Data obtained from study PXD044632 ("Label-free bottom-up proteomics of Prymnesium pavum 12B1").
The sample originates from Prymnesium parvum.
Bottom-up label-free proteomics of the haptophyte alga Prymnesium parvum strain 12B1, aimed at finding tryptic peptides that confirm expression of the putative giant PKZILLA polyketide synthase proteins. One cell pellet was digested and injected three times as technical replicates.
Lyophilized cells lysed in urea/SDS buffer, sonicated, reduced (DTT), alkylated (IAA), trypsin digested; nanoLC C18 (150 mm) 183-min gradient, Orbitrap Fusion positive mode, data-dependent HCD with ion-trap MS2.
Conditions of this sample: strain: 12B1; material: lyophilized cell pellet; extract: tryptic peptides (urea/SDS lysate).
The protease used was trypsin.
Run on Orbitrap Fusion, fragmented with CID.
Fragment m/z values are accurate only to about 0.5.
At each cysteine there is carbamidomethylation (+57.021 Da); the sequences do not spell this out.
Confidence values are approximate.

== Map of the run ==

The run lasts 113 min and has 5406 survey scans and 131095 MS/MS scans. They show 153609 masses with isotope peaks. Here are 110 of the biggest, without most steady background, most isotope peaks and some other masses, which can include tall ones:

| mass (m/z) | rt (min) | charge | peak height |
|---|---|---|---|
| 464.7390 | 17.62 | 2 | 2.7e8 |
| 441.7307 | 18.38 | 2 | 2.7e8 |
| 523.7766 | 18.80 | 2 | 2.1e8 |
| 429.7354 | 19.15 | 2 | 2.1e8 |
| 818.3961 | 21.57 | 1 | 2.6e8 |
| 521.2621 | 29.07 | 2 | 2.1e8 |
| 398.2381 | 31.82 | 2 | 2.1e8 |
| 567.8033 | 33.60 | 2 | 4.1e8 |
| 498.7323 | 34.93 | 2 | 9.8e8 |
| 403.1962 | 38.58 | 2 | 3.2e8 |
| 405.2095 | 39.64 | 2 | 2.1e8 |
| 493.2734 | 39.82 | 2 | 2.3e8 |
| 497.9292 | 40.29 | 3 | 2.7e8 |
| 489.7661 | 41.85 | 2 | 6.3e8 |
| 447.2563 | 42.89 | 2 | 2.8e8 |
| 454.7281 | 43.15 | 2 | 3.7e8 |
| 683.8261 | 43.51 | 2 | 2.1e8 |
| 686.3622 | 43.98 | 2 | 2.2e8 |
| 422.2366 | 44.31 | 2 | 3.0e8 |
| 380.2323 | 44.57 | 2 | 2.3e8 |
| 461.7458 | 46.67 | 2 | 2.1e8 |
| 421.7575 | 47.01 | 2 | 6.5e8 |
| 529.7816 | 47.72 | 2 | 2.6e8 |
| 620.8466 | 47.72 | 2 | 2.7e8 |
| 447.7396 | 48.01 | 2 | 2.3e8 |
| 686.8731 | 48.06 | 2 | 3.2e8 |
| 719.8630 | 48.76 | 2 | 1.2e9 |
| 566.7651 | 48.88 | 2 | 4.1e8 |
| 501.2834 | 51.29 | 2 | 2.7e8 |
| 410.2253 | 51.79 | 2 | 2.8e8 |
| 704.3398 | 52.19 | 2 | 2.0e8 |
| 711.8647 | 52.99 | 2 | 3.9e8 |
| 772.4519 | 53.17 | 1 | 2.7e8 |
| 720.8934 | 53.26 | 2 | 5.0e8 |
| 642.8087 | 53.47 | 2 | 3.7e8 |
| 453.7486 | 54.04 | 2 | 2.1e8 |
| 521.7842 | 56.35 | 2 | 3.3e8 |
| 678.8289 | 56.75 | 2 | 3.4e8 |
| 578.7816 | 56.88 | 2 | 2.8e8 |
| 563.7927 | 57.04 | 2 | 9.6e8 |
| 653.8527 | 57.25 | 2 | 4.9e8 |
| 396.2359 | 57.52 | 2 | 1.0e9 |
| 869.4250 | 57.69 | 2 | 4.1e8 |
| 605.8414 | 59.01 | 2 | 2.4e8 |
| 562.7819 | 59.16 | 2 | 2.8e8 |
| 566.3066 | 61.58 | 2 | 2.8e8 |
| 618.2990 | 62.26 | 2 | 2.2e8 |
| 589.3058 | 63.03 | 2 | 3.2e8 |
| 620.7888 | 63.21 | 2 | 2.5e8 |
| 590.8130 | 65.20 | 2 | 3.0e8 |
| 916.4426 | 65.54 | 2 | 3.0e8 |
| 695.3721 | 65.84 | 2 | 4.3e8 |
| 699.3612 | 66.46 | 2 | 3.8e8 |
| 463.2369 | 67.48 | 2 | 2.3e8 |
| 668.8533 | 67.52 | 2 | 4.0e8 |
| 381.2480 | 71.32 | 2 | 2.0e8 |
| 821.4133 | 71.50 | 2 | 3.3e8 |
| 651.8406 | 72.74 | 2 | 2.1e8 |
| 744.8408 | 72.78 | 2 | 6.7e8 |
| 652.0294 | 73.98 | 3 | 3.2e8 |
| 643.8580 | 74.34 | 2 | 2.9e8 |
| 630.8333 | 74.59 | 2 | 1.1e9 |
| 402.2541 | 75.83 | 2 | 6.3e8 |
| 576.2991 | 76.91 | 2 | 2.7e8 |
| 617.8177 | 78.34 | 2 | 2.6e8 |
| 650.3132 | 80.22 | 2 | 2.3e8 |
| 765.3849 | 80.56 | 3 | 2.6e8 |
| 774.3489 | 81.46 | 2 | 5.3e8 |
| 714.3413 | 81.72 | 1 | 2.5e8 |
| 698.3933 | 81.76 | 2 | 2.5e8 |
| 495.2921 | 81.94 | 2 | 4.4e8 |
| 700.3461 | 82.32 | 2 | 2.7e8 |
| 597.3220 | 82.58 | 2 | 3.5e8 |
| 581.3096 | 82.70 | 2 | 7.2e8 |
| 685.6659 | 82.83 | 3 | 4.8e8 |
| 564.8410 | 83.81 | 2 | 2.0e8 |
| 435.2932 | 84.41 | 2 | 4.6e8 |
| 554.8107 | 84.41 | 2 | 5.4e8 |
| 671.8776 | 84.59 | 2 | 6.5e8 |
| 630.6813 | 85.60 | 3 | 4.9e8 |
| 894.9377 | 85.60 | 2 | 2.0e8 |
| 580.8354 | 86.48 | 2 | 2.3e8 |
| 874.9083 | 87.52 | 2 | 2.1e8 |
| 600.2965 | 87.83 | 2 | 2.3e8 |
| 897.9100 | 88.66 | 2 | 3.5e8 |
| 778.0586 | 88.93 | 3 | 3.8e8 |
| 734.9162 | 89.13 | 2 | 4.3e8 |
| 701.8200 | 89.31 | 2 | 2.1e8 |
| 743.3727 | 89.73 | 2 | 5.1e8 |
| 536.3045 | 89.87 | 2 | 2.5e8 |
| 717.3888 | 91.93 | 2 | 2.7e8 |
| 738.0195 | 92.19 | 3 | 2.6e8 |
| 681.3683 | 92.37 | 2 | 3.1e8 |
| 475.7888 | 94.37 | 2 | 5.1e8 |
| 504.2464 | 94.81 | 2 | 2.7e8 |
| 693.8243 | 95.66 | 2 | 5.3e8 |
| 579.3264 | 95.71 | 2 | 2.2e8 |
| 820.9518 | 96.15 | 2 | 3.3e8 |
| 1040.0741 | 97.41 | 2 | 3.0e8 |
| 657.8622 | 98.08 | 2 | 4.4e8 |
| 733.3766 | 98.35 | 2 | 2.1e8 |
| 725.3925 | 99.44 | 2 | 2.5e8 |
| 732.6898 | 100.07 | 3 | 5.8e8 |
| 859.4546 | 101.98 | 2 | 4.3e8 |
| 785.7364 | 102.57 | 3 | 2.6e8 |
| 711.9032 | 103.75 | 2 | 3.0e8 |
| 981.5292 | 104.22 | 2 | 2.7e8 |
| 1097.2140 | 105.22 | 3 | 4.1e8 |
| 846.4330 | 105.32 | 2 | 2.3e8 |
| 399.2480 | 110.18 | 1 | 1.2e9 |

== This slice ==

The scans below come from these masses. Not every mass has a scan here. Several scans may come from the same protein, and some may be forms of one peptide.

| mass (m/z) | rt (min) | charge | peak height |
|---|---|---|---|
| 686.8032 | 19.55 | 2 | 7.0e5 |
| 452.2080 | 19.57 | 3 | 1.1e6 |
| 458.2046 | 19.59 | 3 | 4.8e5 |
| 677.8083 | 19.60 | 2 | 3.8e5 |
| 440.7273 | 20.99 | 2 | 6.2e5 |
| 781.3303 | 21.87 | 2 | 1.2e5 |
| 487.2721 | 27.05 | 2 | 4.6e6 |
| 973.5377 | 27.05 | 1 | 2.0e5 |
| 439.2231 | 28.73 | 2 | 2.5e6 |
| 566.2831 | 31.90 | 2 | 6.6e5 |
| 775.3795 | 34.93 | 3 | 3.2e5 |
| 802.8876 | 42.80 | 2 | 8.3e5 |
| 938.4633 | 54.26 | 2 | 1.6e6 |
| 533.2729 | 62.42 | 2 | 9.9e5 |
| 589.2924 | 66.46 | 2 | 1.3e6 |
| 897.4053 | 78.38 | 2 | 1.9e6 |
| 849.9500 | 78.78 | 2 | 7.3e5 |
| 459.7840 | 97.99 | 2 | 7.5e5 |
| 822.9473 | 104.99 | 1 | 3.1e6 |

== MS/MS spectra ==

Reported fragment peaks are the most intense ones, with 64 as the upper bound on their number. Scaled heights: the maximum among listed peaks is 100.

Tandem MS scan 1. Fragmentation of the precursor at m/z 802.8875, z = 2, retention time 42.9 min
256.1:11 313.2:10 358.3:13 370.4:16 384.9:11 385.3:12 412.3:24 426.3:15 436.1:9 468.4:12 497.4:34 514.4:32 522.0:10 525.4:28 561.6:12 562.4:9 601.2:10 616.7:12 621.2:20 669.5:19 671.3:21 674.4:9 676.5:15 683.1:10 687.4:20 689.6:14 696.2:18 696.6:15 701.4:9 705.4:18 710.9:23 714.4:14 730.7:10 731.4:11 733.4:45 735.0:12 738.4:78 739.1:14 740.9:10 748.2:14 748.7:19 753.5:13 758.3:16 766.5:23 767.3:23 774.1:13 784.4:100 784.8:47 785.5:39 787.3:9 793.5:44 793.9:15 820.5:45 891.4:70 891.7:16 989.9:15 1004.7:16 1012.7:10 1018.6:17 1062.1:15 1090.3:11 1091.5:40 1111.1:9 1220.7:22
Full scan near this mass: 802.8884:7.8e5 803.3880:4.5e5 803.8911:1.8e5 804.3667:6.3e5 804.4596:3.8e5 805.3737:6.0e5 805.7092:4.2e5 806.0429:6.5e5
Top hit: PSAEESIASGGGGTSAVK 99%
Peak labels:
256.1 11 b3
313.2 10 ?
358.3 13 ?
370.4 16 ?
384.9 11 ?
385.3 12 b4
412.3 24 ?
426.3 15 ?
436.1 9 ?
468.4 12 ?
497.4 34 ?
514.4 32 b5
522.0 10 ?
525.4 28 ?
561.6 12 ?
562.4 9 y6
601.2 10 b6
616.7 12 ?
621.2 20 ?
669.5 19 ?
671.3 21 ?
674.4 9 ?
676.5 15 y8
683.1 10 ?
687.4 20 ?
689.6 14 ?
696.2 18 ?
696.6 15 ?
701.4 9 ?
705.4 18 ?
710.9 23 y16(2+)
714.4 14 b7
730.7 10 ?
731.4 11 ?
733.4 45 y9
735.0 12 ?
738.4 78 ?
739.1 14 ?
740.9 10 ?
748.2 14 ?
748.7 19 ?
753.5 13 ?
758.3 16 ?
766.5 23 ?
767.3 23 ?
774.1 13 ?
784.4 100 ?
784.8 47 ?
785.5 39 ?
787.3 9 ?
793.5 44 parent-18(2+)
793.9 15 ?
820.5 45 y10
891.4 70 y11
891.7 16 ?
989.9 15 ?
1004.7 16 y12
1012.7 10 ?
1018.6 17 ?
1062.1 15 ?
1090.3 11 ?
1091.5 40 y13
1111.1 9 ?
1220.7 22 y14

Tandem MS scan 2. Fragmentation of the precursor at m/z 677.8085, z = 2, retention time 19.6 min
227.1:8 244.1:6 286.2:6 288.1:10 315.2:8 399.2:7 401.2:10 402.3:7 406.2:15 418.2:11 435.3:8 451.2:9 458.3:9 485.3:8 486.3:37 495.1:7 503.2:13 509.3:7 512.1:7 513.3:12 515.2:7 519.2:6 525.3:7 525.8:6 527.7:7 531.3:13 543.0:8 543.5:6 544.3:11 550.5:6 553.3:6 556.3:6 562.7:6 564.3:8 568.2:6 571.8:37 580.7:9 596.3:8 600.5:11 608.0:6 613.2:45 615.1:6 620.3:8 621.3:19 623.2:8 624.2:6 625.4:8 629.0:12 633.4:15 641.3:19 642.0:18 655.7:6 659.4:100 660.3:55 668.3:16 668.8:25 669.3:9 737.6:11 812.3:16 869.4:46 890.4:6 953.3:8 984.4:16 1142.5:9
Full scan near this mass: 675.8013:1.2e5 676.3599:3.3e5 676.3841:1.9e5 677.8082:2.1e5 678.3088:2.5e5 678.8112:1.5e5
Top hit: IVGTDGPDGHCAR 99%
Peak labels:
227.1 8 ?
244.1 6 ?
286.2 6 ?
288.1 10 ?
315.2 8 ?
399.2 7 ?
401.2 10 ?
402.3 7 ?
406.2 15 y3
418.2 11 ?
435.3 8 y8(2+)
451.2 9 ?
458.3 9 a5
485.3 8 ?
486.3 37 b5
495.1 7 ?
503.2 13 ?
509.3 7 ?
512.1 7 ?
513.3 12 ?
515.2 7 a6
519.2 6 ?
525.3 7 ?
525.8 6 ?
527.7 7 ?
531.3 13 ?
543.0 8 ?
543.5 6 ?
544.3 11 ?
550.5 6 ?
553.3 6 ?
556.3 6 ?
562.7 6 ?
564.3 8 ?
568.2 6 ?
571.8 37 y11(2+)
580.7 9 ?
596.3 8 ?
600.5 11 ?
608.0 6 ?
613.2 45 ?
615.1 6 ?
620.3 8 ?
621.3 19 y12(2+)
623.2 8 ?
624.2 6 ?
625.4 8 ?
629.0 12 ?
633.4 15 ?
641.3 19 ?
642.0 18 ?
655.7 6 ?
659.4 100 ?
660.3 55 ?
668.3 16 ?
668.8 25 parent-18(2+)
669.3 9 ?
737.6 11 ?
812.3 16 y7
869.4 46 y8
890.4 6 ?
953.3 8 ?
984.4 16 y9
1142.5 9 y11

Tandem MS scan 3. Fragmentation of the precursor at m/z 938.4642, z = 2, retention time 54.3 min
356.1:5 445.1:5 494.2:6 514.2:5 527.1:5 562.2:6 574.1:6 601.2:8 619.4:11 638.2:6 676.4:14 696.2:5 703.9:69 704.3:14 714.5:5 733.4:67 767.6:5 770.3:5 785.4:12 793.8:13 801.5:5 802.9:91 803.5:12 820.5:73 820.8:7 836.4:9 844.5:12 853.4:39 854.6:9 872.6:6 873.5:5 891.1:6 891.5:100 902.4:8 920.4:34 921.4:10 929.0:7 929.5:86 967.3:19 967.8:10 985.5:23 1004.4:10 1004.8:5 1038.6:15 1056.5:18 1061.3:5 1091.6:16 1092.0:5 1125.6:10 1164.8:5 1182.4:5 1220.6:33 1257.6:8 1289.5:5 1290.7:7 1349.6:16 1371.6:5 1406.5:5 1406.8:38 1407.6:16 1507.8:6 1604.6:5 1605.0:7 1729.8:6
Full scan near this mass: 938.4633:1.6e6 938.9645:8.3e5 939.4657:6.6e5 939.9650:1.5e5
Relative to scan 1, the neutral mass is about 271.15 Da heavier. The peaks in common include scan 1's y8, y9, y10, y11, y12, y13 and y14. Moved by the same mass: that scan's b5 to 785.4 (b8 here), b7 to 985.5 (b10 here).
Top hit: VATPSAEESIASGGGGTSAVK 99%
Peak labels:
356.1 5 ?
445.1 5 ?
494.2 6 ?
514.2 5 ?
527.1 5 ?
562.2 6 ?
574.1 6 ?
601.2 8 ?
619.4 11 y7
638.2 6 ?
676.4 14 y8
696.2 5 ?
703.9 69 ?
704.3 14 ?
714.5 5 ?
733.4 67 y9
767.6 5 ?
770.3 5 ?
785.4 12 b8
793.8 13 y18-18(2+)
801.5 5 ?
802.9 91 y18(2+)
803.5 12 ?
820.5 73 y10
820.8 7 ?
836.4 9 ?
844.5 12 a9
853.4 39 y19(2+)
854.6 9 ?
872.6 6 ?
873.5 5 ?
891.1 6 ?
891.5 100 y11
902.4 8 ?
920.4 34 ?
921.4 10 ?
929.0 7 ?
929.5 86 parent-18(2+)
967.3 19 b10-18
967.8 10 ?
985.5 23 b10
1004.4 10 y12
1004.8 5 ?
1038.6 15 b11-18
1056.5 18 b11
1061.3 5 ?
1091.6 16 y13
1092.0 5 ?
1125.6 10 b12-18
1164.8 5 ?
1182.4 5 b13-18
1220.6 33 y14
1257.6 8 b14
1289.5 5 ?
1290.7 7 ?
1349.6 16 y15
1371.6 5 b16
1406.5 5 ?
1406.8 38 ?
1407.6 16 ?
1507.8 6 y17
1604.6 5 ?
1605.0 7 ?
1729.8 6 b20

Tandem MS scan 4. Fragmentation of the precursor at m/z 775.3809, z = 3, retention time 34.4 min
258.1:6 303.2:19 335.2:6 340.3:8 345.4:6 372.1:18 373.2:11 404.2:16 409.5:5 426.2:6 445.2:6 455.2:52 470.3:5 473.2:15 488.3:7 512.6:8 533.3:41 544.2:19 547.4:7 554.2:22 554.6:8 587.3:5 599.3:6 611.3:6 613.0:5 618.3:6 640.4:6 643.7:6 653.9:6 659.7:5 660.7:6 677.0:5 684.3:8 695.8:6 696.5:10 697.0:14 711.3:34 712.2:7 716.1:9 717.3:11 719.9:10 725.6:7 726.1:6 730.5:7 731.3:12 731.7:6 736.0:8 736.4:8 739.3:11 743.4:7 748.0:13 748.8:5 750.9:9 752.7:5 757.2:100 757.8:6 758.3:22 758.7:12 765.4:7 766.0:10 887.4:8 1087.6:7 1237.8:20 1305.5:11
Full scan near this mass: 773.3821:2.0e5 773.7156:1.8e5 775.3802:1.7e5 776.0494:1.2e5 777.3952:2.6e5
Top hit: unidentified

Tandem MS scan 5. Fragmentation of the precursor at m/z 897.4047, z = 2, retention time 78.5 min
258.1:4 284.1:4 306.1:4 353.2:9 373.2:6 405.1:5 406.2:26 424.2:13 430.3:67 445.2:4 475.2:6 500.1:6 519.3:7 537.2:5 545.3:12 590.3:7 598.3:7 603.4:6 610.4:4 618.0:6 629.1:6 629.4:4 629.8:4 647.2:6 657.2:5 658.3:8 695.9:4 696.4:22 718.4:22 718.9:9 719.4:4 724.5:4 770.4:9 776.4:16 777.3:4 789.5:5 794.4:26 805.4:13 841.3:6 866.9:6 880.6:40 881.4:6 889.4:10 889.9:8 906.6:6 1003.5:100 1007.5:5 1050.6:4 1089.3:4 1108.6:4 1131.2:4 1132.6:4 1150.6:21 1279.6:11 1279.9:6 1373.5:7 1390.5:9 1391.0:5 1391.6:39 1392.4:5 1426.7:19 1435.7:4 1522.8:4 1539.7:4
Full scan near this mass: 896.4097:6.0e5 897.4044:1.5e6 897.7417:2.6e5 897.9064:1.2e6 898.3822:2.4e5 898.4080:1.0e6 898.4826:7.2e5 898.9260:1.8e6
Top hit: VSFAPADAMDADGAASAAR 90%
Peak labels:
258.1 4 ?
284.1 4 ?
306.1 4 a3
353.2 9 ?
373.2 6 ?
405.1 5 b4
406.2 26 ?
424.2 13 ?
430.3 67 ?
445.2 4 ?
475.2 6 y5
500.1 6 ?
519.3 7 ?
537.2 5 ?
545.3 12 a6
590.3 7 ?
598.3 7 ?
603.4 6 y7
610.4 4 ?
618.0 6 ?
629.1 6 ?
629.4 4 ?
629.8 4 ?
647.2 6 ?
657.2 5 ?
658.3 8 ?
695.9 4 ?
696.4 22 ?
718.4 22 y8
718.9 9 ?
719.4 4 ?
724.5 4 ?
770.4 9 ?
776.4 16 ?
777.3 4 ?
789.5 5 y9
794.4 26 ?
805.4 13 ?
841.3 6 ?
866.9 6 ?
880.6 40 ?
881.4 6 ?
889.4 10 ?
889.9 8 ?
906.6 6 ?
1003.5 100 ?
1007.5 5 ?
1050.6 4 ?
1089.3 4 ?
1108.6 4 ?
1131.2 4 ?
1132.6 4 ?
1150.6 21 ?
1279.6 11 ?
1279.9 6 ?
1373.5 7 ?
1390.5 9 b15
1391.0 5 ?
1391.6 39 ?
1392.4 5 ?
1426.7 19 ?
1435.7 4 ?
1522.8 4 ?
1539.7 4 ?

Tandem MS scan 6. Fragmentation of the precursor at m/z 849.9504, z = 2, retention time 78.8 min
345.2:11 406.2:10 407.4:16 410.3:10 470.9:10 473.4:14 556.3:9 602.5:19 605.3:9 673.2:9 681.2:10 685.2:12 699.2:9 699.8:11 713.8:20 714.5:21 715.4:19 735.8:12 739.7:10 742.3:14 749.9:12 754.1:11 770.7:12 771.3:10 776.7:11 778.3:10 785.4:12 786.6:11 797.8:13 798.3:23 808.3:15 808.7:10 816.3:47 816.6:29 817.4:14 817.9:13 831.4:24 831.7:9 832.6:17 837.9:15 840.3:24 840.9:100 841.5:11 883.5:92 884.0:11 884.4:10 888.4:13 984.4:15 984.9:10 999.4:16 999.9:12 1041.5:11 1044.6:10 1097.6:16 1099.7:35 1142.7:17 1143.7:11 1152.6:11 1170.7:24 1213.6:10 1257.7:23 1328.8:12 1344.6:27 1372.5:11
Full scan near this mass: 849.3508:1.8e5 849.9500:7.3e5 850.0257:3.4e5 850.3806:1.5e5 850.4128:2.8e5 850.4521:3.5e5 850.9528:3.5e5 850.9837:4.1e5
Top hit: LAVASSADTPLAEQIGR 99%
Peak labels:
345.2 11 y3
406.2 10 ?
407.4 16 ?
410.3 10 ?
470.9 10 ?
473.4 14 y4
556.3 9 ?
602.5 19 y5
605.3 9 ?
673.2 9 y6 or y13(2+)
681.2 10 ?
685.2 12 ?
699.2 9 ?
699.8 11 ?
713.8 20 ?
714.5 21 ?
715.4 19 ?
735.8 12 ?
739.7 10 ?
742.3 14 ?
749.9 12 ?
754.1 11 ?
770.7 12 ?
771.3 10 ?
776.7 11 ?
778.3 10 ?
785.4 12 ?
786.6 11 ?
797.8 13 ?
798.3 23 b9-18
808.3 15 ?
808.7 10 ?
816.3 47 b9
816.6 29 ?
817.4 14 ?
817.9 13 ?
831.4 24 ?
831.7 9 ?
832.6 17 ?
837.9 15 ?
840.3 24 ?
840.9 100 parent-18(2+)
841.5 11 ?
883.5 92 y8
884.0 11 ?
884.4 10 ?
888.4 13 ?
984.4 15 y9
984.9 10 ?
999.4 16 ?
999.9 12 ?
1041.5 11 ?
1044.6 10 ?
1097.6 16 b12
1099.7 35 y10
1142.7 17 ?
1143.7 11 ?
1152.6 11 ?
1170.7 24 y11
1213.6 10 ?
1257.7 23 y12
1328.8 12 ?
1344.6 27 y13
1372.5 11 ?

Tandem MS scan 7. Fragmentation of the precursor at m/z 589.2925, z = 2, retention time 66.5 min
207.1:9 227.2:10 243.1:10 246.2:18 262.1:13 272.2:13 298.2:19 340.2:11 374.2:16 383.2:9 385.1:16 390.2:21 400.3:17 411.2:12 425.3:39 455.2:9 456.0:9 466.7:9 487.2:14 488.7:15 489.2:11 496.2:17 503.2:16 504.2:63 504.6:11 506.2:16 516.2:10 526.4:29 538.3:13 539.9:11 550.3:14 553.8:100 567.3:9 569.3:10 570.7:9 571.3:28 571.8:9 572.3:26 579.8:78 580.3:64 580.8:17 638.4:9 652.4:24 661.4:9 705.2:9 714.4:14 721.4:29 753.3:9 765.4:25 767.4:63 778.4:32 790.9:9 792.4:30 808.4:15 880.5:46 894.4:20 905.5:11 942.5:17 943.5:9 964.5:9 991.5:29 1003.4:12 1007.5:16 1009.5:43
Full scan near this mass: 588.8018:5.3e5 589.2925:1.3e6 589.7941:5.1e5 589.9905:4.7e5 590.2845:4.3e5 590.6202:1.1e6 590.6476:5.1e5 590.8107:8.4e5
Top hit: APELDNLYSR 99%
Peak labels:
207.1 9 ?
227.2 10 ?
243.1 10 ?
246.2 18 ?
262.1 13 y2
272.2 13 ?
298.2 19 b3
340.2 11 ?
374.2 16 ?
383.2 9 a4
385.1 16 ?
390.2 21 ?
400.3 17 ?
411.2 12 b4
425.3 39 y3
455.2 9 ?
456.0 9 ?
466.7 9 ?
487.2 14 ?
488.7 15 ?
489.2 11 ?
496.2 17 ?
503.2 16 ?
504.2 63 ?
504.6 11 ?
506.2 16 ?
516.2 10 ?
526.4 29 b5
538.3 13 y4
539.9 11 ?
550.3 14 ?
553.8 100 y9(2+)
567.3 9 ?
569.3 10 ?
570.7 9 ?
571.3 28 ?
571.8 9 ?
572.3 26 ?
579.8 78 parent-18(2+)
580.3 64 ?
580.8 17 ?
638.4 9 ?
652.4 24 y5
661.4 9 ?
705.2 9 ?
714.4 14 ?
721.4 29 ?
753.3 9 b7
765.4 25 ?
767.4 63 y6
778.4 32 ?
790.9 9 ?
792.4 30 ?
808.4 15 ?
880.5 46 y7
894.4 20 ?
905.5 11 ?
942.5 17 ?
943.5 9 ?
964.5 9 ?
991.5 29 y8-18
1003.4 12 b9
1007.5 16 ?
1009.5 43 y8

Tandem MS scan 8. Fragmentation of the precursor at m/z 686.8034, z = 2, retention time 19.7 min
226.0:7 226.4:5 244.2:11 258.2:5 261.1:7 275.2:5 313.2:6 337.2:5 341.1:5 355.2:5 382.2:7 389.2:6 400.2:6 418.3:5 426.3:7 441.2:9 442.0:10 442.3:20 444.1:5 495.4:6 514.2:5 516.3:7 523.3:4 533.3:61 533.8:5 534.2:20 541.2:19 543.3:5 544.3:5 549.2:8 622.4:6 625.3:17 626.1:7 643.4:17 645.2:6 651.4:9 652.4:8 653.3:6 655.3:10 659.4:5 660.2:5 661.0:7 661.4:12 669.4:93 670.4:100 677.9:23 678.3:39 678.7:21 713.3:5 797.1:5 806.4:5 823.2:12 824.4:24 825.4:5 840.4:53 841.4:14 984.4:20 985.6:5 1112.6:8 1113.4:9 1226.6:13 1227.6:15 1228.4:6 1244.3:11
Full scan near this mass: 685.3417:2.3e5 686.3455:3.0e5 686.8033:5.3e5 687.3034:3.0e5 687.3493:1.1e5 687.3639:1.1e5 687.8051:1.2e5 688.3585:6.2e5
Top hit: RFNDQYCQNK 99%
Peak labels:
226.0 7 ?
226.4 5 ?
244.2 11 y2-17
258.2 5 ?
261.1 7 y2
275.2 5 ?
313.2 6 ?
337.2 5 ?
341.1 5 ?
355.2 5 ?
382.2 7 ?
389.2 6 y3
400.2 6 b3-18
418.3 5 b3
426.3 7 ?
441.2 9 ?
442.0 10 ?
442.3 20 ?
444.1 5 ?
495.4 6 ?
514.2 5 ?
516.3 7 b4-17
523.3 4 ?
533.3 61 b4
533.8 5 ?
534.2 20 ?
541.2 19 ?
543.3 5 ?
544.3 5 ?
549.2 8 y4
622.4 6 ?
625.3 17 ?
626.1 7 ?
643.4 17 b5-18
645.2 6 ?
651.4 9 ?
652.4 8 ?
653.3 6 ?
655.3 10 ?
659.4 5 ?
660.2 5 ?
661.0 7 ?
661.4 12 b5
669.4 93 ?
670.4 100 ?
677.9 23 parent-18(2+)
678.3 39 ?
678.7 21 ?
713.3 5 ?
797.1 5 ?
806.4 5 b6-18
823.2 12 ?
824.4 24 b6
825.4 5 b6 isotope
840.4 53 y6
841.4 14 y6 isotope
984.4 20 b7
985.6 5 b7 isotope
1112.6 8 b8
1113.4 9 ?
1226.6 13 b9
1227.6 15 ?
1228.4 6 ?
1244.3 11 ?

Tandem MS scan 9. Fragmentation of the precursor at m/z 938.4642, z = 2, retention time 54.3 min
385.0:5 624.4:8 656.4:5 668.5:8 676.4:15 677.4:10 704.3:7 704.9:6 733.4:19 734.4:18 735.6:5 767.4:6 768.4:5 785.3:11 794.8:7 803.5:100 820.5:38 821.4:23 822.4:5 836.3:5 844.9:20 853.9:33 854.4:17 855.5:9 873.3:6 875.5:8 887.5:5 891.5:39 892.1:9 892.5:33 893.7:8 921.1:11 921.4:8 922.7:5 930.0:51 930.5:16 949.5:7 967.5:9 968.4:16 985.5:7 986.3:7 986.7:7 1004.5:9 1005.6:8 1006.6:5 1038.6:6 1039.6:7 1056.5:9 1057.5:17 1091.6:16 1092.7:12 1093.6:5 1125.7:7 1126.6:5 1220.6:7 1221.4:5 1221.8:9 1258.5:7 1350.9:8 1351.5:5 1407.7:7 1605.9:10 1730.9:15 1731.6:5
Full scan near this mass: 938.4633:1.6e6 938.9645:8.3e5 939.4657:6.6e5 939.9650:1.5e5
The same precursor as scan 3 and at about the same time. Shared peaks include that scan's y8, y9, y10, y11, y12, y13, y14 and y19(2+).
Top hit: VATPSAEESIASGGGGTSAVK 90%
Peak labels:
385.0 5 ?
624.4 8 ?
656.4 5 b7
668.5 8 ?
676.4 15 y8
677.4 10 ?
704.3 7 ?
704.9 6 ?
733.4 19 y9
734.4 18 ?
735.6 5 ?
767.4 6 b8-18
768.4 5 ?
785.3 11 b8
794.8 7 ?
803.5 100 ?
820.5 38 y10
821.4 23 y10 isotope
822.4 5 ?
836.3 5 ?
844.9 20 ?
853.9 33 y19(2+)
854.4 17 b9-18
855.5 9 b9-18 isotope
873.3 6 ?
875.5 8 ?
887.5 5 ?
891.5 39 y11
892.1 9 ?
892.5 33 ?
893.7 8 ?
921.1 11 ?
921.4 8 ?
922.7 5 ?
930.0 51 ?
930.5 16 ?
949.5 7 ?
967.5 9 b10-18
968.4 16 ?
985.5 7 b10
986.3 7 ?
986.7 7 ?
1004.5 9 y12
1005.6 8 ?
1006.6 5 ?
1038.6 6 b11-18
1039.6 7 ?
1056.5 9 b11
1057.5 17 ?
1091.6 16 y13
1092.7 12 y13 isotope
1093.6 5 ?
1125.7 7 b12-18
1126.6 5 b12-18 isotope
1220.6 7 y14
1221.4 5 y14 isotope
1221.8 9 ?
1258.5 7 ?
1350.9 8 ?
1351.5 5 ?
1407.7 7 ?
1605.9 10 ?
1730.9 15 ?
1731.6 5 ?

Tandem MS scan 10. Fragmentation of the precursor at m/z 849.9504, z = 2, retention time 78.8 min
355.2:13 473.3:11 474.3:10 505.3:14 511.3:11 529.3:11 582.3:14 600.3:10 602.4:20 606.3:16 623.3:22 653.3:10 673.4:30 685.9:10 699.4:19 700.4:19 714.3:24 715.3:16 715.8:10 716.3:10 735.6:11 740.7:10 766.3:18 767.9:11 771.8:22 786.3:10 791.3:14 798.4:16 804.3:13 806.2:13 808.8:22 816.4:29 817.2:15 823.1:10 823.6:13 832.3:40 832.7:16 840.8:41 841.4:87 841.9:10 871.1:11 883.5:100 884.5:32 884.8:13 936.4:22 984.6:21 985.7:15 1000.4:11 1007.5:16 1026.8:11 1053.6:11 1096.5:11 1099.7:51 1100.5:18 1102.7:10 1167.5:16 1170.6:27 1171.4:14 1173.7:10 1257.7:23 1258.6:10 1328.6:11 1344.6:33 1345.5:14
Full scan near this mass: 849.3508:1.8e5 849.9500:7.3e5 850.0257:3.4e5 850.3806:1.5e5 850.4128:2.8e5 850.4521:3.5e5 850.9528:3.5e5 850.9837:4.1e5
The same precursor as scan 6 and at about the same time. Recurring here: scan 6's y4, y5, y8, y9, y10, y11, y12 and y13.
Top hit: LAVASSADTPLAEQIGR 99%
Peak labels:
355.2 13 b4
473.3 11 y4
474.3 10 ?
505.3 14 ?
511.3 11 b6-18
529.3 11 b6
582.3 14 b7-18
600.3 10 b7
602.4 20 y5
606.3 16 ?
623.3 22 ?
653.3 10 ?
673.4 30 y6
685.9 10 ?
699.4 19 ?
700.4 19 ?
714.3 24 ?
715.3 16 ?
715.8 10 ?
716.3 10 ?
735.6 11 ?
740.7 10 ?
766.3 18 ?
767.9 11 ?
771.8 22 ?
786.3 10 ?
791.3 14 ?
798.4 16 b9-18
804.3 13 ?
806.2 13 ?
808.8 22 ?
816.4 29 b9
817.2 15 ?
823.1 10 ?
823.6 13 ?
832.3 40 ?
832.7 16 ?
840.8 41 parent-18(2+)
841.4 87 ?
841.9 10 ?
871.1 11 ?
883.5 100 y8
884.5 32 y8 isotope
884.8 13 ?
936.4 22 ?
984.6 21 y9
985.7 15 y9 isotope
1000.4 11 ?
1007.5 16 ?
1026.8 11 ?
1053.6 11 ?
1096.5 11 ?
1099.7 51 y10
1100.5 18 y10 isotope
1102.7 10 ?
1167.5 16 ?
1170.6 27 y11
1171.4 14 ?
1173.7 10 ?
1257.7 23 y12
1258.6 10 y12 isotope
1328.6 11 ?
1344.6 33 y13
1345.5 14 y13 isotope

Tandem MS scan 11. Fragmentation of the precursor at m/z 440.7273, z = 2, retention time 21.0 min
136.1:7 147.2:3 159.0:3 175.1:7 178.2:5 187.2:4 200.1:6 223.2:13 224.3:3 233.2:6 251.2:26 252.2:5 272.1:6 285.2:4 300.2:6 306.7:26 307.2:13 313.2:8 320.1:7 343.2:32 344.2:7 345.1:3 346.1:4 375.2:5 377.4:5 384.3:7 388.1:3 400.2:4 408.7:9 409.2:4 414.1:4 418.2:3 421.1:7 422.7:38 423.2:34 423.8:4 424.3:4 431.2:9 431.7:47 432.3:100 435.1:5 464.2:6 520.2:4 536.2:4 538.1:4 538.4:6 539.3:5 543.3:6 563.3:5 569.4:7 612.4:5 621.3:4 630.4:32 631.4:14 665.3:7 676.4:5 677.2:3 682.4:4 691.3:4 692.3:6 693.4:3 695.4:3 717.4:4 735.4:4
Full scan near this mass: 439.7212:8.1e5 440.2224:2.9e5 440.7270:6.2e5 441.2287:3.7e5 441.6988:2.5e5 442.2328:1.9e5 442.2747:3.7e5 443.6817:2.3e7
Top hit: YSSTVPAR 99%
Peak labels:
136.1 7 ?
147.2 3 ?
159.0 3 ?
175.1 7 y1
178.2 5 ?
187.2 4 ?
200.1 6 ?
223.2 13 a2
224.3 3 ?
233.2 6 b2-18
251.2 26 b2
252.2 5 ?
272.1 6 ?
285.2 4 ?
300.2 6 ?
306.7 26 y6-18(2+)
307.2 13 ?
313.2 8 ?
320.1 7 b3-18
343.2 32 y3
344.2 7 ?
345.1 3 ?
346.1 4 ?
375.2 5 ?
377.4 5 ?
384.3 7 ?
388.1 3 ?
400.2 4 ?
408.7 9 ?
409.2 4 ?
414.1 4 ?
418.2 3 ?
421.1 7 ?
422.7 38 ?
423.2 34 ?
423.8 4 ?
424.3 4 ?
431.2 9 ?
431.7 47 parent-18(2+)
432.3 100 ?
435.1 5 ?
464.2 6 ?
520.2 4 ?
536.2 4 ?
538.1 4 ?
538.4 6 ?
539.3 5 ?
543.3 6 y5
563.3 5 ?
569.4 7 ?
612.4 5 y6-18
621.3 4 ?
630.4 32 y6
631.4 14 y6 isotope
665.3 7 ?
676.4 5 ?
677.2 3 ?
682.4 4 ?
691.3 4 ?
692.3 6 ?
693.4 3 ?
695.4 3 ?
717.4 4 y7
735.4 4 ?

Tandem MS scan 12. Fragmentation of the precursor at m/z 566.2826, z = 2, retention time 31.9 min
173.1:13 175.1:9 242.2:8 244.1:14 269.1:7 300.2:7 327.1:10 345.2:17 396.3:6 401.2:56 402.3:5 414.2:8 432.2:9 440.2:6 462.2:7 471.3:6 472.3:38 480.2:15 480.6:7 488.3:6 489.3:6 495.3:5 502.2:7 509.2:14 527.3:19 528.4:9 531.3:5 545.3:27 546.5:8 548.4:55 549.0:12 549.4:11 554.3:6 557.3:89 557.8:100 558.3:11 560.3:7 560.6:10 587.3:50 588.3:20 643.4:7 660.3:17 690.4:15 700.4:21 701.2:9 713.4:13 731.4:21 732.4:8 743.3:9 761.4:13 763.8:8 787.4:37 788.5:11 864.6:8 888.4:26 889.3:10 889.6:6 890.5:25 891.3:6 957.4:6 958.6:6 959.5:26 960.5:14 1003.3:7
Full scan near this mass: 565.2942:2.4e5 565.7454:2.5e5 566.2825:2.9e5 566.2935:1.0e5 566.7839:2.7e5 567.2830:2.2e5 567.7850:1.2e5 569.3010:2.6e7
Top hit: TAATSLDAPER 99%
Peak labels:
173.1 13 b2
175.1 9 y1
242.2 8 ?
244.1 14 b3
269.1 7 ?
300.2 7 ?
327.1 10 b4-18
345.2 17 b4
396.3 6 ?
401.2 56 y3
402.3 5 y3 isotope
414.2 8 b5-18
432.2 9 b5
440.2 6 ?
462.2 7 ?
471.3 6 ?
472.3 38 y4
480.2 15 y9(2+)
480.6 7 ?
488.3 6 ?
489.3 6 ?
495.3 5 ?
502.2 7 ?
509.2 14 ?
527.3 19 b6-18
528.4 9 ?
531.3 5 ?
545.3 27 b6
546.5 8 ?
548.4 55 ?
549.0 12 ?
549.4 11 ?
554.3 6 ?
557.3 89 parent-18(2+)
557.8 100 ?
558.3 11 ?
560.3 7 ?
560.6 10 ?
587.3 50 y5
588.3 20 y5 isotope
643.4 7 ?
660.3 17 b7
690.4 15 ?
700.4 21 y6
701.2 9 y6 isotope
713.4 13 b8-18
731.4 21 b8
732.4 8 b8 isotope
743.3 9 ?
761.4 13 ?
763.8 8 ?
787.4 37 y7
788.5 11 y7 isotope
864.6 8 ?
888.4 26 y8
889.3 10 y8 isotope
889.6 6 ?
890.5 25 ?
891.3 6 ?
957.4 6 b10
958.6 6 ?
959.5 26 y9
960.5 14 y9 isotope
1003.3 7 ?

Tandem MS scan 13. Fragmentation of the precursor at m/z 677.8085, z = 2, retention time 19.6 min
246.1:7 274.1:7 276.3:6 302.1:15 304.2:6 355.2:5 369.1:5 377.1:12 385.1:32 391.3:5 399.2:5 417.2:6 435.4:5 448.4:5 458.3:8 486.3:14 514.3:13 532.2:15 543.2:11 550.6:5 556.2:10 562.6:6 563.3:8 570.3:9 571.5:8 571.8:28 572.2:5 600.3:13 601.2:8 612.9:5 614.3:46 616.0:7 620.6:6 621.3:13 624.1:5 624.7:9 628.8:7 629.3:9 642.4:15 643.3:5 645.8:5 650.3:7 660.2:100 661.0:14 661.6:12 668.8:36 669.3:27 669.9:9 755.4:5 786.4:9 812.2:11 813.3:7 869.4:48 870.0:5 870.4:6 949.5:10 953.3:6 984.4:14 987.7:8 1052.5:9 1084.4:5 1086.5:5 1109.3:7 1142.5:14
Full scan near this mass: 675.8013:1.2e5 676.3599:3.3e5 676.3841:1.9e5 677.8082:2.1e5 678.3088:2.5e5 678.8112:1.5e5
The same precursor as scan 2 and at about the same time. Shared peaks include that scan's b5, y8, y8(2+), y9, y11, y11(2+) and y12(2+).
Top hit: IVGTDGPDGHCAR 99%
Peak labels:
246.1 7 y2
274.1 7 ?
276.3 6 ?
302.1 15 ?
304.2 6 ?
355.2 5 ?
369.1 5 ?
377.1 12 ?
385.1 32 ?
391.3 5 ?
399.2 5 ?
417.2 6 ?
435.4 5 y8(2+)
448.4 5 ?
458.3 8 a5
486.3 14 b5
514.3 13 ?
532.2 15 ?
543.2 11 y4 or b6
550.6 5 ?
556.2 10 ?
562.6 6 ?
563.3 8 ?
570.3 9 ?
571.5 8 ?
571.8 28 y11(2+)
572.2 5 ?
600.3 13 y5
601.2 8 ?
612.9 5 ?
614.3 46 ?
616.0 7 ?
620.6 6 ?
621.3 13 y12(2+)
624.1 5 ?
624.7 9 ?
628.8 7 ?
629.3 9 ?
642.4 15 ?
643.3 5 ?
645.8 5 ?
650.3 7 ?
660.2 100 ?
661.0 14 ?
661.6 12 ?
668.8 36 parent-18(2+)
669.3 27 ?
669.9 9 ?
755.4 5 b8
786.4 9 ?
812.2 11 y7 or b9
813.3 7 ?
869.4 48 y8
870.0 5 ?
870.4 6 ?
949.5 10 b10
953.3 6 ?
984.4 14 y9
987.7 8 ?
1052.5 9 ?
1084.4 5 ?
1086.5 5 ?
1109.3 7 b11
1142.5 14 y11

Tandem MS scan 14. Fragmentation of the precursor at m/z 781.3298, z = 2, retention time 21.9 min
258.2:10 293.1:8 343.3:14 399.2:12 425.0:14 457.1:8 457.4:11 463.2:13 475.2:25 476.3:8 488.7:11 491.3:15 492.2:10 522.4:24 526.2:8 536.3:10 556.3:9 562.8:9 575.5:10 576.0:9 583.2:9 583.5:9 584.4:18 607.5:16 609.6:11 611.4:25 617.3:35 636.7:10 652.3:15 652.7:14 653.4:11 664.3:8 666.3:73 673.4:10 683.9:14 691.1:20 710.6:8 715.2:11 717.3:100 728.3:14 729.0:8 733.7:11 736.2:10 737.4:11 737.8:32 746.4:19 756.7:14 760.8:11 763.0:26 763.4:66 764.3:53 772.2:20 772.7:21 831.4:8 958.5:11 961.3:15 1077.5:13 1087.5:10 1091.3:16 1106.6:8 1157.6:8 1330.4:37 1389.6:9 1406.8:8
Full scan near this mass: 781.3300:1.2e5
Top hit: RWEEGGGGEEGGEGR 90%
Peak labels:
258.2 10 ?
293.1 8 ?
343.3 14 b2
399.2 12 ?
425.0 14 ?
457.1 8 y5-18
457.4 11 ?
463.2 13 ?
475.2 25 y5
476.3 8 y5 isotope
488.7 11 ?
491.3 15 ?
492.2 10 ?
522.4 24 ?
526.2 8 ?
536.3 10 ?
556.3 9 ?
562.8 9 ?
575.5 10 ?
576.0 9 ?
583.2 9 b4-18
583.5 9 ?
584.4 18 b4-17
607.5 16 ?
609.6 11 ?
611.4 25 ?
617.3 35 ?
636.7 10 ?
652.3 15 ?
652.7 14 ?
653.4 11 ?
664.3 8 ?
666.3 73 ?
673.4 10 ?
683.9 14 ?
691.1 20 ?
710.6 8 ?
715.2 11 b6
717.3 100 ?
728.3 14 ?
729.0 8 ?
733.7 11 ?
736.2 10 ?
737.4 11 ?
737.8 32 ?
746.4 19 ?
756.7 14 ?
760.8 11 ?
763.0 26 ?
763.4 66 ?
764.3 53 ?
772.2 20 ?
772.7 21 ?
831.4 8 ?
958.5 11 b9
961.3 15 y11
1077.5 13 ?
1087.5 10 b10
1091.3 16 ?
1106.6 8 ?
1157.6 8 ?
1330.4 37 b13
1389.6 9 ?
1406.8 8 ?

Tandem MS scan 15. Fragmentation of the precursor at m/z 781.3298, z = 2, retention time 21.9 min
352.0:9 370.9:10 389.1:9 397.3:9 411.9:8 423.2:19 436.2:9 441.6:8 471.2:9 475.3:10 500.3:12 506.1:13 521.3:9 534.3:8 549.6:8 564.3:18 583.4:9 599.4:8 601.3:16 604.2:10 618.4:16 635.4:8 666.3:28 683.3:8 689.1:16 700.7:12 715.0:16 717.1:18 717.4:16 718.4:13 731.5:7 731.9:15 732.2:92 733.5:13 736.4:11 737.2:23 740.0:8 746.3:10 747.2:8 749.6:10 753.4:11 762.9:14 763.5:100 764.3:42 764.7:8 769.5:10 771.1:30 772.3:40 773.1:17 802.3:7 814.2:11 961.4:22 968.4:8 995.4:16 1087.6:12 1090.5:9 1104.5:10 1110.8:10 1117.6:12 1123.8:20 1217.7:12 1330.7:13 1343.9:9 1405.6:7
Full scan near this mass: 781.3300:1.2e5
The same precursor as scan 14 and at about the same time. Recurring here: that scan's b10, b13, y5 and y11.
Top hit: RWEEGGGGEEGGEGR 99%
Peak labels:
352.0 9 ?
370.9 10 ?
389.1 9 ?
397.3 9 ?
411.9 8 ?
423.2 19 ?
436.2 9 ?
441.6 8 ?
471.2 9 ?
475.3 10 y5
500.3 12 ?
506.1 13 ?
521.3 9 ?
534.3 8 ?
549.6 8 ?
564.3 18 ?
583.4 9 ?
599.4 8 ?
601.3 16 b4
604.2 10 y6
618.4 16 ?
635.4 8 ?
666.3 28 ?
683.3 8 ?
689.1 16 ?
700.7 12 ?
715.0 16 ?
717.1 18 ?
717.4 16 ?
718.4 13 ?
731.5 7 ?
731.9 15 ?
732.2 92 ?
733.5 13 y7
736.4 11 ?
737.2 23 ?
740.0 8 ?
746.3 10 ?
747.2 8 ?
749.6 10 ?
753.4 11 ?
762.9 14 ?
763.5 100 ?
764.3 42 ?
764.7 8 ?
769.5 10 ?
771.1 30 ?
772.3 40 ?
773.1 17 ?
802.3 7 ?
814.2 11 ?
961.4 22 y11
968.4 8 ?
995.4 16 ?
1087.6 12 b10
1090.5 9 y12
1104.5 10 ?
1110.8 10 ?
1117.6 12 ?
1123.8 20 ?
1217.7 12 ?
1330.7 13 b13
1343.9 9 ?
1405.6 7 y14

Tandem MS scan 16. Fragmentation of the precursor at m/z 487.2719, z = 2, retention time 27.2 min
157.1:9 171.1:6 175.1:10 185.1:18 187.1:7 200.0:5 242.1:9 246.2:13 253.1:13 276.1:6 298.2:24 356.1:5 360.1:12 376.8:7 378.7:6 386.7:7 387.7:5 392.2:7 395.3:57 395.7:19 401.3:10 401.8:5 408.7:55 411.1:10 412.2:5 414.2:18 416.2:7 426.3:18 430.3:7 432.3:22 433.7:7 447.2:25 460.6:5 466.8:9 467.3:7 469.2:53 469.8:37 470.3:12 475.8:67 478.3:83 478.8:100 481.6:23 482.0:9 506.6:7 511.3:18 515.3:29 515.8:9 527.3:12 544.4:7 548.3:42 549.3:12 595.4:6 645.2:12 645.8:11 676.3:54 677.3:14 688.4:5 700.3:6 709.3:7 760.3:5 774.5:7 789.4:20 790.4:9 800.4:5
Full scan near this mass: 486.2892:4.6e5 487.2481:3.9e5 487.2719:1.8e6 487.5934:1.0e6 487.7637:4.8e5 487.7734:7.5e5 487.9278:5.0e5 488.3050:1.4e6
Top hit: ALIQTSNAR 99%
Peak labels:
157.1 9 a2 or y1-18
171.1 6 ?
175.1 10 y1
185.1 18 b2
187.1 7 ?
200.0 5 ?
242.1 9 ?
246.2 13 y2
253.1 13 ?
276.1 6 ?
298.2 24 b3
356.1 5 ?
360.1 12 y3
376.8 7 ?
378.7 6 ?
386.7 7 ?
387.7 5 ?
392.2 7 ?
395.3 57 y7(2+)
395.7 19 ?
401.3 10 ?
401.8 5 ?
408.7 55 ?
411.1 10 ?
412.2 5 ?
414.2 18 ?
416.2 7 ?
426.3 18 b4
430.3 7 y4-17
432.3 22 ?
433.7 7 ?
447.2 25 y4
460.6 5 ?
466.8 9 ?
467.3 7 ?
469.2 53 ?
469.8 37 ?
470.3 12 ?
475.8 67 ?
478.3 83 parent-18(2+)
478.8 100 ?
481.6 23 ?
482.0 9 ?
506.6 7 ?
511.3 18 ?
515.3 29 ?
515.8 9 ?
527.3 12 b5
544.4 7 ?
548.3 42 y5
549.3 12 y5 isotope
595.4 6 ?
645.2 12 ?
645.8 11 ?
676.3 54 y6
677.3 14 y6 isotope
688.4 5 ?
700.3 6 ?
709.3 7 ?
760.3 5 ?
774.5 7 ?
789.4 20 y7
790.4 9 y7 isotope
800.4 5 ?

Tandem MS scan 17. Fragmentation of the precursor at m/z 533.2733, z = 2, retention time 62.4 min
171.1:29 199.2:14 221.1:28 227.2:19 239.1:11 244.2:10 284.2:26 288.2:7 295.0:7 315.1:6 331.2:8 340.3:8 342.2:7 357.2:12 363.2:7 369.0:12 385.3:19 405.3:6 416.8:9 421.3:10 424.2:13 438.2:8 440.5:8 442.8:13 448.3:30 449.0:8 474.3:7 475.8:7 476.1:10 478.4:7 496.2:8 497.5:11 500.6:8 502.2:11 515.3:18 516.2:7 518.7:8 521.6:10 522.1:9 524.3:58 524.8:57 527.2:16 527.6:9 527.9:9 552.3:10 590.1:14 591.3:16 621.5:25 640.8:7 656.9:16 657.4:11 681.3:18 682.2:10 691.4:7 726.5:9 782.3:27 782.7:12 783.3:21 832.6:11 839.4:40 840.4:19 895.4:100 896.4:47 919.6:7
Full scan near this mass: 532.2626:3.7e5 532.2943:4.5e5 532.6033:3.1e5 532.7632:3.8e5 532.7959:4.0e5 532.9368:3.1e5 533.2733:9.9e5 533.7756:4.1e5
Top hit: AVLTEFEEK 99%
Peak labels:
171.1 29 b2
199.2 14 ?
221.1 28 ?
227.2 19 ?
239.1 11 ?
244.2 10 ?
284.2 26 b3
288.2 7 ?
295.0 7 ?
315.1 6 ?
331.2 8 ?
340.3 8 ?
342.2 7 ?
357.2 12 a4
363.2 7 ?
369.0 12 ?
385.3 19 b4
405.3 6 y3
416.8 9 ?
421.3 10 ?
424.2 13 ?
438.2 8 ?
440.5 8 ?
442.8 13 ?
448.3 30 y7(2+)
449.0 8 ?
474.3 7 ?
475.8 7 ?
476.1 10 ?
478.4 7 ?
496.2 8 b5-18
497.5 11 ?
500.6 8 ?
502.2 11 ?
515.3 18 ?
516.2 7 ?
518.7 8 ?
521.6 10 ?
522.1 9 ?
524.3 58 parent-18(2+)
524.8 57 ?
527.2 16 ?
527.6 9 ?
527.9 9 ?
552.3 10 y4
590.1 14 ?
591.3 16 ?
621.5 25 ?
640.8 7 ?
656.9 16 ?
657.4 11 ?
681.3 18 y5
682.2 10 y5 isotope
691.4 7 ?
726.5 9 ?
782.3 27 y6
782.7 12 ?
783.3 21 ?
832.6 11 ?
839.4 40 ?
840.4 19 ?
895.4 100 y7
896.4 47 y7 isotope
919.6 7 b8

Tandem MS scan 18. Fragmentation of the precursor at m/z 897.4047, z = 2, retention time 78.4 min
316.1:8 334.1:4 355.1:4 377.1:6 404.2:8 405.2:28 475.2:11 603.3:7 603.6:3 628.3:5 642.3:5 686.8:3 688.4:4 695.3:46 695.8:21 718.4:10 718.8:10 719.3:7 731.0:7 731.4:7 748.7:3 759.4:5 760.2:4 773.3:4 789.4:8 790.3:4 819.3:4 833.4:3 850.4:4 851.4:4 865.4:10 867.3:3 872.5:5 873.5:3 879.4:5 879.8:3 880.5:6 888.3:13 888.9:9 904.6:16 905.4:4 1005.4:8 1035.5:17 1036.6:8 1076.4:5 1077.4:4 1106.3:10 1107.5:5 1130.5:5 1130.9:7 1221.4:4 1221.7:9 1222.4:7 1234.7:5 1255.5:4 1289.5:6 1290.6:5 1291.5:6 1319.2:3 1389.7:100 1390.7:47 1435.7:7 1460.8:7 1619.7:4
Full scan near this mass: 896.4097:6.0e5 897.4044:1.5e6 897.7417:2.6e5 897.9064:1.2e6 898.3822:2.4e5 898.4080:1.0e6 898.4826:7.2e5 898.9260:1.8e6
The same precursor as scan 5 and at about the same time. Recurring here: scan 5's b4, y5, y7, y8 and y9.
Top hit: VSFAPADAMDADGAASAAR 99%
Peak labels:
316.1 8 ?
334.1 4 b3
355.1 4 ?
377.1 6 a4
404.2 8 y4
405.2 28 b4
475.2 11 y5
603.3 7 y7
603.6 3 ?
628.3 5 ?
642.3 5 ?
686.8 3 ?
688.4 4 b7
695.3 46 y15(2+)
695.8 21 ?
718.4 10 y8
718.8 10 ?
719.3 7 ?
731.0 7 y16(2+)
731.4 7 a8
748.7 3 ?
759.4 5 b8
760.2 4 ?
773.3 4 ?
789.4 8 y9
790.3 4 y9 isotope
819.3 4 ?
833.4 3 ?
850.4 4 ?
851.4 4 ?
865.4 10 ?
867.3 3 ?
872.5 5 b9-18
873.5 3 b9-18 isotope
879.4 5 ?
879.8 3 ?
880.5 6 ?
888.3 13 parent-18(2+)
888.9 9 ?
904.6 16 y10
905.4 4 y10 isotope
1005.4 8 b10
1035.5 17 y11
1036.6 8 y11 isotope
1076.4 5 b11
1077.4 4 b11 isotope
1106.3 10 y12
1107.5 5 y12 isotope
1130.5 5 ?
1130.9 7 ?
1221.4 4 ?
1221.7 9 y13
1222.4 7 ?
1234.7 5 ?
1255.5 4 ?
1289.5 6 ?
1290.6 5 ?
1291.5 6 a14
1319.2 3 ?
1389.7 100 y15
1390.7 47 ?
1435.7 7 ?
1460.8 7 y16
1619.7 4 b18

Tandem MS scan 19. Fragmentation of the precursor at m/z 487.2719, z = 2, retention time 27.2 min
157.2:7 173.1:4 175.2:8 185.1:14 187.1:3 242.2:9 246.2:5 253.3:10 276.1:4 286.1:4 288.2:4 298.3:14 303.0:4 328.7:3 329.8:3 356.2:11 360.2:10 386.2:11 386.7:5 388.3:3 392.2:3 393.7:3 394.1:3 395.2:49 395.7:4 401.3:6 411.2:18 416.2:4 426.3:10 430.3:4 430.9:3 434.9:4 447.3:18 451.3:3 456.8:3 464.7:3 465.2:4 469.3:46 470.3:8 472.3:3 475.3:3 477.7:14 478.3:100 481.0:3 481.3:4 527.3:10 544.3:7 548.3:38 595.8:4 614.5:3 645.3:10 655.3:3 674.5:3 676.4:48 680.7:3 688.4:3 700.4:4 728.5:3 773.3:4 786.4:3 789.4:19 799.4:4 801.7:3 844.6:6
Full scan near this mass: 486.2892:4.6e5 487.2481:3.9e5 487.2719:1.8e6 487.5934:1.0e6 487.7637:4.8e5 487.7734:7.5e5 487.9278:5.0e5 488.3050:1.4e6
The same precursor as scan 16 and at about the same time. Recurring here: that scan's y1, y2, y3, y4, y5, y6, y7 and y7(2+).
Top hit: ALIQTSNAR 99%
Peak labels:
157.2 7 ?
173.1 4 ?
175.2 8 y1
185.1 14 b2
187.1 3 ?
242.2 9 ?
246.2 5 y2
253.3 10 ?
276.1 4 ?
286.1 4 ?
288.2 4 ?
298.3 14 b3
303.0 4 ?
328.7 3 ?
329.8 3 ?
356.2 11 ?
360.2 10 y3
386.2 11 ?
386.7 5 ?
388.3 3 ?
392.2 3 ?
393.7 3 ?
394.1 3 ?
395.2 49 y7(2+)
395.7 4 ?
401.3 6 ?
411.2 18 ?
416.2 4 ?
426.3 10 b4
430.3 4 y4-17
430.9 3 ?
434.9 4 ?
447.3 18 y4
451.3 3 ?
456.8 3 ?
464.7 3 ?
465.2 4 ?
469.3 46 ?
470.3 8 ?
472.3 3 ?
475.3 3 ?
477.7 14 ?
478.3 100 parent-18(2+)
481.0 3 ?
481.3 4 ?
527.3 10 b5
544.3 7 ?
548.3 38 y5
595.8 4 ?
614.5 3 b6
645.3 10 ?
655.3 3 ?
674.5 3 ?
676.4 48 y6
680.7 3 ?
688.4 3 ?
700.4 4 a7
728.5 3 b7
773.3 4 ?
786.4 3 ?
789.4 19 y7
799.4 4 b8
801.7 3 ?
844.6 6 ?

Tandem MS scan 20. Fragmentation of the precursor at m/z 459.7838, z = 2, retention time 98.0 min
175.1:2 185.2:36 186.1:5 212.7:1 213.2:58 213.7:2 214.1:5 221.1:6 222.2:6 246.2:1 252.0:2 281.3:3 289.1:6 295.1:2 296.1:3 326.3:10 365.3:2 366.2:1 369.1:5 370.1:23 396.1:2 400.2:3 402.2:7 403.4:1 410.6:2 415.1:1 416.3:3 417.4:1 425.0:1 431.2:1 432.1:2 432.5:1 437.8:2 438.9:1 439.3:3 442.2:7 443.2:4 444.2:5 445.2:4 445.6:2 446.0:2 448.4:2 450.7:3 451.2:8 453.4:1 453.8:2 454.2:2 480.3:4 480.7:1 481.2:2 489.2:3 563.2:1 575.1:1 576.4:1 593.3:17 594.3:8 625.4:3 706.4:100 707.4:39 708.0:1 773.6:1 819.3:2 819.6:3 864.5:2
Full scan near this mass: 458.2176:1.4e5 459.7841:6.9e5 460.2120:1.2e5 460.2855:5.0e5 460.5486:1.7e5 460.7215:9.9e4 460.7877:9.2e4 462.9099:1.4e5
Top hit: VLLLDAFK 99%
Peak labels:
175.1 2 ?
185.2 36 a2
186.1 5 ?
212.7 1 ?
213.2 58 b2
213.7 2 ?
214.1 5 ?
221.1 6 ?
222.2 6 ?
246.2 1 ?
252.0 2 ?
281.3 3 ?
289.1 6 ?
295.1 2 ?
296.1 3 ?
326.3 10 b3
365.3 2 ?
366.2 1 ?
369.1 5 ?
370.1 23 ?
396.1 2 ?
400.2 3 ?
402.2 7 ?
403.4 1 ?
410.6 2 ?
415.1 1 ?
416.3 3 ?
417.4 1 ?
425.0 1 ?
431.2 1 ?
432.1 2 ?
432.5 1 ?
437.8 2 ?
438.9 1 ?
439.3 3 b4
442.2 7 ?
443.2 4 ?
444.2 5 ?
445.2 4 ?
445.6 2 ?
446.0 2 ?
448.4 2 ?
450.7 3 ?
451.2 8 ?
453.4 1 ?
453.8 2 ?
454.2 2 ?
480.3 4 y4
480.7 1 ?
481.2 2 ?
489.2 3 ?
563.2 1 ?
575.1 1 ?
576.4 1 ?
593.3 17 y5
594.3 8 y5 isotope
625.4 3 b6
706.4 100 y6
707.4 39 y6 isotope
708.0 1 ?
773.6 1 ?
819.3 2 ?
819.6 3 y7
864.5 2 ?

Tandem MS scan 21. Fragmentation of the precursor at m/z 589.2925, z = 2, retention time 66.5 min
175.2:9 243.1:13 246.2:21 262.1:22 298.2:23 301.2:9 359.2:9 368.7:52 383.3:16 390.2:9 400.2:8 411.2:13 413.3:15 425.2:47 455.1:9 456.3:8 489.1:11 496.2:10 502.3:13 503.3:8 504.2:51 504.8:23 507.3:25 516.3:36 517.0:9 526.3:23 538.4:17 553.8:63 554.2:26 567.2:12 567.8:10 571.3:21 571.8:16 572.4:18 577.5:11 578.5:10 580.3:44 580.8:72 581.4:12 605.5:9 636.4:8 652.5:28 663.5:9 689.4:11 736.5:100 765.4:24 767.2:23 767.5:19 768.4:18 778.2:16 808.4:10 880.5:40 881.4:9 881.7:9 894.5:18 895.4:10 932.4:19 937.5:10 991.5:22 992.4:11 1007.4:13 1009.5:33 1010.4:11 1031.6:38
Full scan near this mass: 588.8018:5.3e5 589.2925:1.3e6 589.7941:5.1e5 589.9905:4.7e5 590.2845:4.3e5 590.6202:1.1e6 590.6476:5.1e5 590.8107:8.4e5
Same precursor as scan 7 and at about the same time. Shared peaks include that scan's y2, y3, y4, y5, y6, y7, y8 and y9(2+).
Top hit: APELDNLYSR 99%
Peak labels:
175.2 9 y1
243.1 13 ?
246.2 21 ?
262.1 22 y2
298.2 23 b3
301.2 9 ?
359.2 9 ?
368.7 52 ?
383.3 16 a4
390.2 9 ?
400.2 8 ?
411.2 13 b4
413.3 15 ?
425.2 47 y3
455.1 9 ?
456.3 8 ?
489.1 11 ?
496.2 10 ?
502.3 13 ?
503.3 8 ?
504.2 51 ?
504.8 23 ?
507.3 25 ?
516.3 36 ?
517.0 9 ?
526.3 23 b5
538.4 17 y4
553.8 63 y9(2+)
554.2 26 ?
567.2 12 ?
567.8 10 ?
571.3 21 ?
571.8 16 ?
572.4 18 ?
577.5 11 ?
578.5 10 ?
580.3 44 parent-18(2+)
580.8 72 ?
581.4 12 ?
605.5 9 ?
636.4 8 ?
652.5 28 y5
663.5 9 ?
689.4 11 ?
736.5 100 ?
765.4 24 ?
767.2 23 ?
767.5 19 y6
768.4 18 ?
778.2 16 ?
808.4 10 ?
880.5 40 y7
881.4 9 y7 isotope
881.7 9 ?
894.5 18 ?
895.4 10 ?
932.4 19 ?
937.5 10 ?
991.5 22 y8-18
992.4 11 y8-18 isotope
1007.4 13 ?
1009.5 33 y8
1010.4 11 y8 isotope
1031.6 38 ?

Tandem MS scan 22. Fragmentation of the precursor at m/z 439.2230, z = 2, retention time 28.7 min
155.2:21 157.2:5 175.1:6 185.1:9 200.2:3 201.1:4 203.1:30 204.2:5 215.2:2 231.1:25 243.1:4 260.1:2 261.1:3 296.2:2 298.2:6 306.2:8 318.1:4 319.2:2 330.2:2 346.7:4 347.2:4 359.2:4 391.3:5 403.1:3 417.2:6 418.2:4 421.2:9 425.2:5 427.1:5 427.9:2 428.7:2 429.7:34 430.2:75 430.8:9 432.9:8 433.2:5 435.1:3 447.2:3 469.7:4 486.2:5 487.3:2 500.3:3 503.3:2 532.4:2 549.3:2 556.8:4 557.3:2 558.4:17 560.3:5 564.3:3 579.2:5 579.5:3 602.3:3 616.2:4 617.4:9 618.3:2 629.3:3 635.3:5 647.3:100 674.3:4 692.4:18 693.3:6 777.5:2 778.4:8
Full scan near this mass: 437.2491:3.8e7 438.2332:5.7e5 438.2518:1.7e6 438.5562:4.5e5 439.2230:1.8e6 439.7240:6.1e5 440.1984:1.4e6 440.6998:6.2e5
Top hit: VMSLQDGK 99%
Peak labels:
155.2 21 ?
157.2 5 ?
175.1 6 ?
185.1 9 ?
200.2 3 ?
201.1 4 ?
203.1 30 a2
204.2 5 y2
215.2 2 ?
231.1 25 b2
243.1 4 ?
260.1 2 ?
261.1 3 ?
296.2 2 ?
298.2 6 ?
306.2 8 ?
318.1 4 b3
319.2 2 ?
330.2 2 ?
346.7 4 ?
347.2 4 ?
359.2 4 ?
391.3 5 ?
403.1 3 ?
417.2 6 ?
418.2 4 ?
421.2 9 ?
425.2 5 ?
427.1 5 ?
427.9 2 ?
428.7 2 ?
429.7 34 ?
430.2 75 parent-18(2+)
430.8 9 ?
432.9 8 ?
433.2 5 ?
435.1 3 ?
447.2 3 y4
469.7 4 ?
486.2 5 ?
487.3 2 ?
500.3 3 ?
503.3 2 ?
532.4 2 ?
549.3 2 ?
556.8 4 ?
557.3 2 ?
558.4 17 ?
560.3 5 y5
564.3 3 ?
579.2 5 ?
579.5 3 ?
602.3 3 ?
616.2 4 ?
617.4 9 ?
618.3 2 ?
629.3 3 y6-18
635.3 5 ?
647.3 100 y6
674.3 4 b6
692.4 18 ?
693.3 6 ?
777.5 2 ?
778.4 8 y7

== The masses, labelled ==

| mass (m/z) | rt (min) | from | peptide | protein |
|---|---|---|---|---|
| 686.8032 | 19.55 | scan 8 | RFNDQYCQNK | tryptophan--tRNA ligase (A0AB34JVY8) |
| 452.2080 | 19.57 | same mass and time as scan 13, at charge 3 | IVGTDGPDGHCAR | C-type lectin domain-containing protein (A0AB34IWJ8) |
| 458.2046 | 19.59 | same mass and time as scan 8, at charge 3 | RFNDQYCQNK | tryptophan--tRNA ligase (A0AB34JVY8) |
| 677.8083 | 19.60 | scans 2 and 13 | IVGTDGPDGHCAR | C-type lectin domain-containing protein (A0AB34IWJ8) |
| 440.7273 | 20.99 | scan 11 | YSSTVPAR | non-specific serine/threonine protein kinase (A0AB34J621) |
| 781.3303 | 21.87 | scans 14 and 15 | RWEEGGGGEEGGEGR | non-specific serine/threonine protein kinase (A0AB34J621) |
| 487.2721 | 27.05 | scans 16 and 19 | ALIQTSNAR | tryptophan--tRNA ligase (A0AB34JVY8) |
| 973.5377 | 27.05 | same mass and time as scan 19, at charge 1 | ALIQTSNAR | tryptophan--tRNA ligase (A0AB34JVY8) |
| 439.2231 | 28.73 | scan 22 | VMSLQDGK | tryptophan--tRNA ligase (A0AB34JVY8) |
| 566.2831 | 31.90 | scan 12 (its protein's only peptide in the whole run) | TAATSLDAPER | carbonic anhydrase (A0AB34IPX0) (rests on one peptide) |
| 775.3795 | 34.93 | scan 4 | unlabelled | - |
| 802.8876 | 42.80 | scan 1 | PSAEESIASGGGGTSAVK | tryptophan--tRNA ligase (A0AB34JVY8) |
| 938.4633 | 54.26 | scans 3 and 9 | VATPSAEESIASGGGGTSAVK | tryptophan--tRNA ligase (A0AB34JVY8) |
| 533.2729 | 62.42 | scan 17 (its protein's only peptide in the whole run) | AVLTEFEEK | Uncharacterized protein (A0AB34IXH0) (rests on one peptide) |
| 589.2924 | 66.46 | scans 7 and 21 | APELDNLYSR | non-specific serine/threonine protein kinase (A0AB34J621) |
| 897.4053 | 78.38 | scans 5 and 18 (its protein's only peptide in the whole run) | VSFAPADAMDADGAASAAR | Peroxin-7 (A0AB34IGY0) (rests on one peptide) |
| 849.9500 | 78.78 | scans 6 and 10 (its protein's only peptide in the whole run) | LAVASSADTPLAEQIGR | Magnesium-dependent phosphatase-1 (A0AB34J068) (rests on one peptide) |
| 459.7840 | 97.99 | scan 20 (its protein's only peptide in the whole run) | VLLLDAFK | WD repeat-containing protein 82 (A0AB34JJL4) (rests on one peptide) |
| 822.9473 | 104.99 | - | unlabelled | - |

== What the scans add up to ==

- Scans 1, 3, 8, 9, 16, 19 and 22: 5 peptides of tryptophan--tRNA ligase (AB1Y20_019789, A0AB34JVY8). These scans cover residues 43-63, 251-260 and 270-286 of its 432 residues.
- Scans 7, 11, 14, 15 and 21: 3 peptides of non-specific serine/threonine protein kinase (AB1Y20_005262, A0AB34J621). These scans cover residues 206-220, 427-436 and 779-786 of its 943 residues.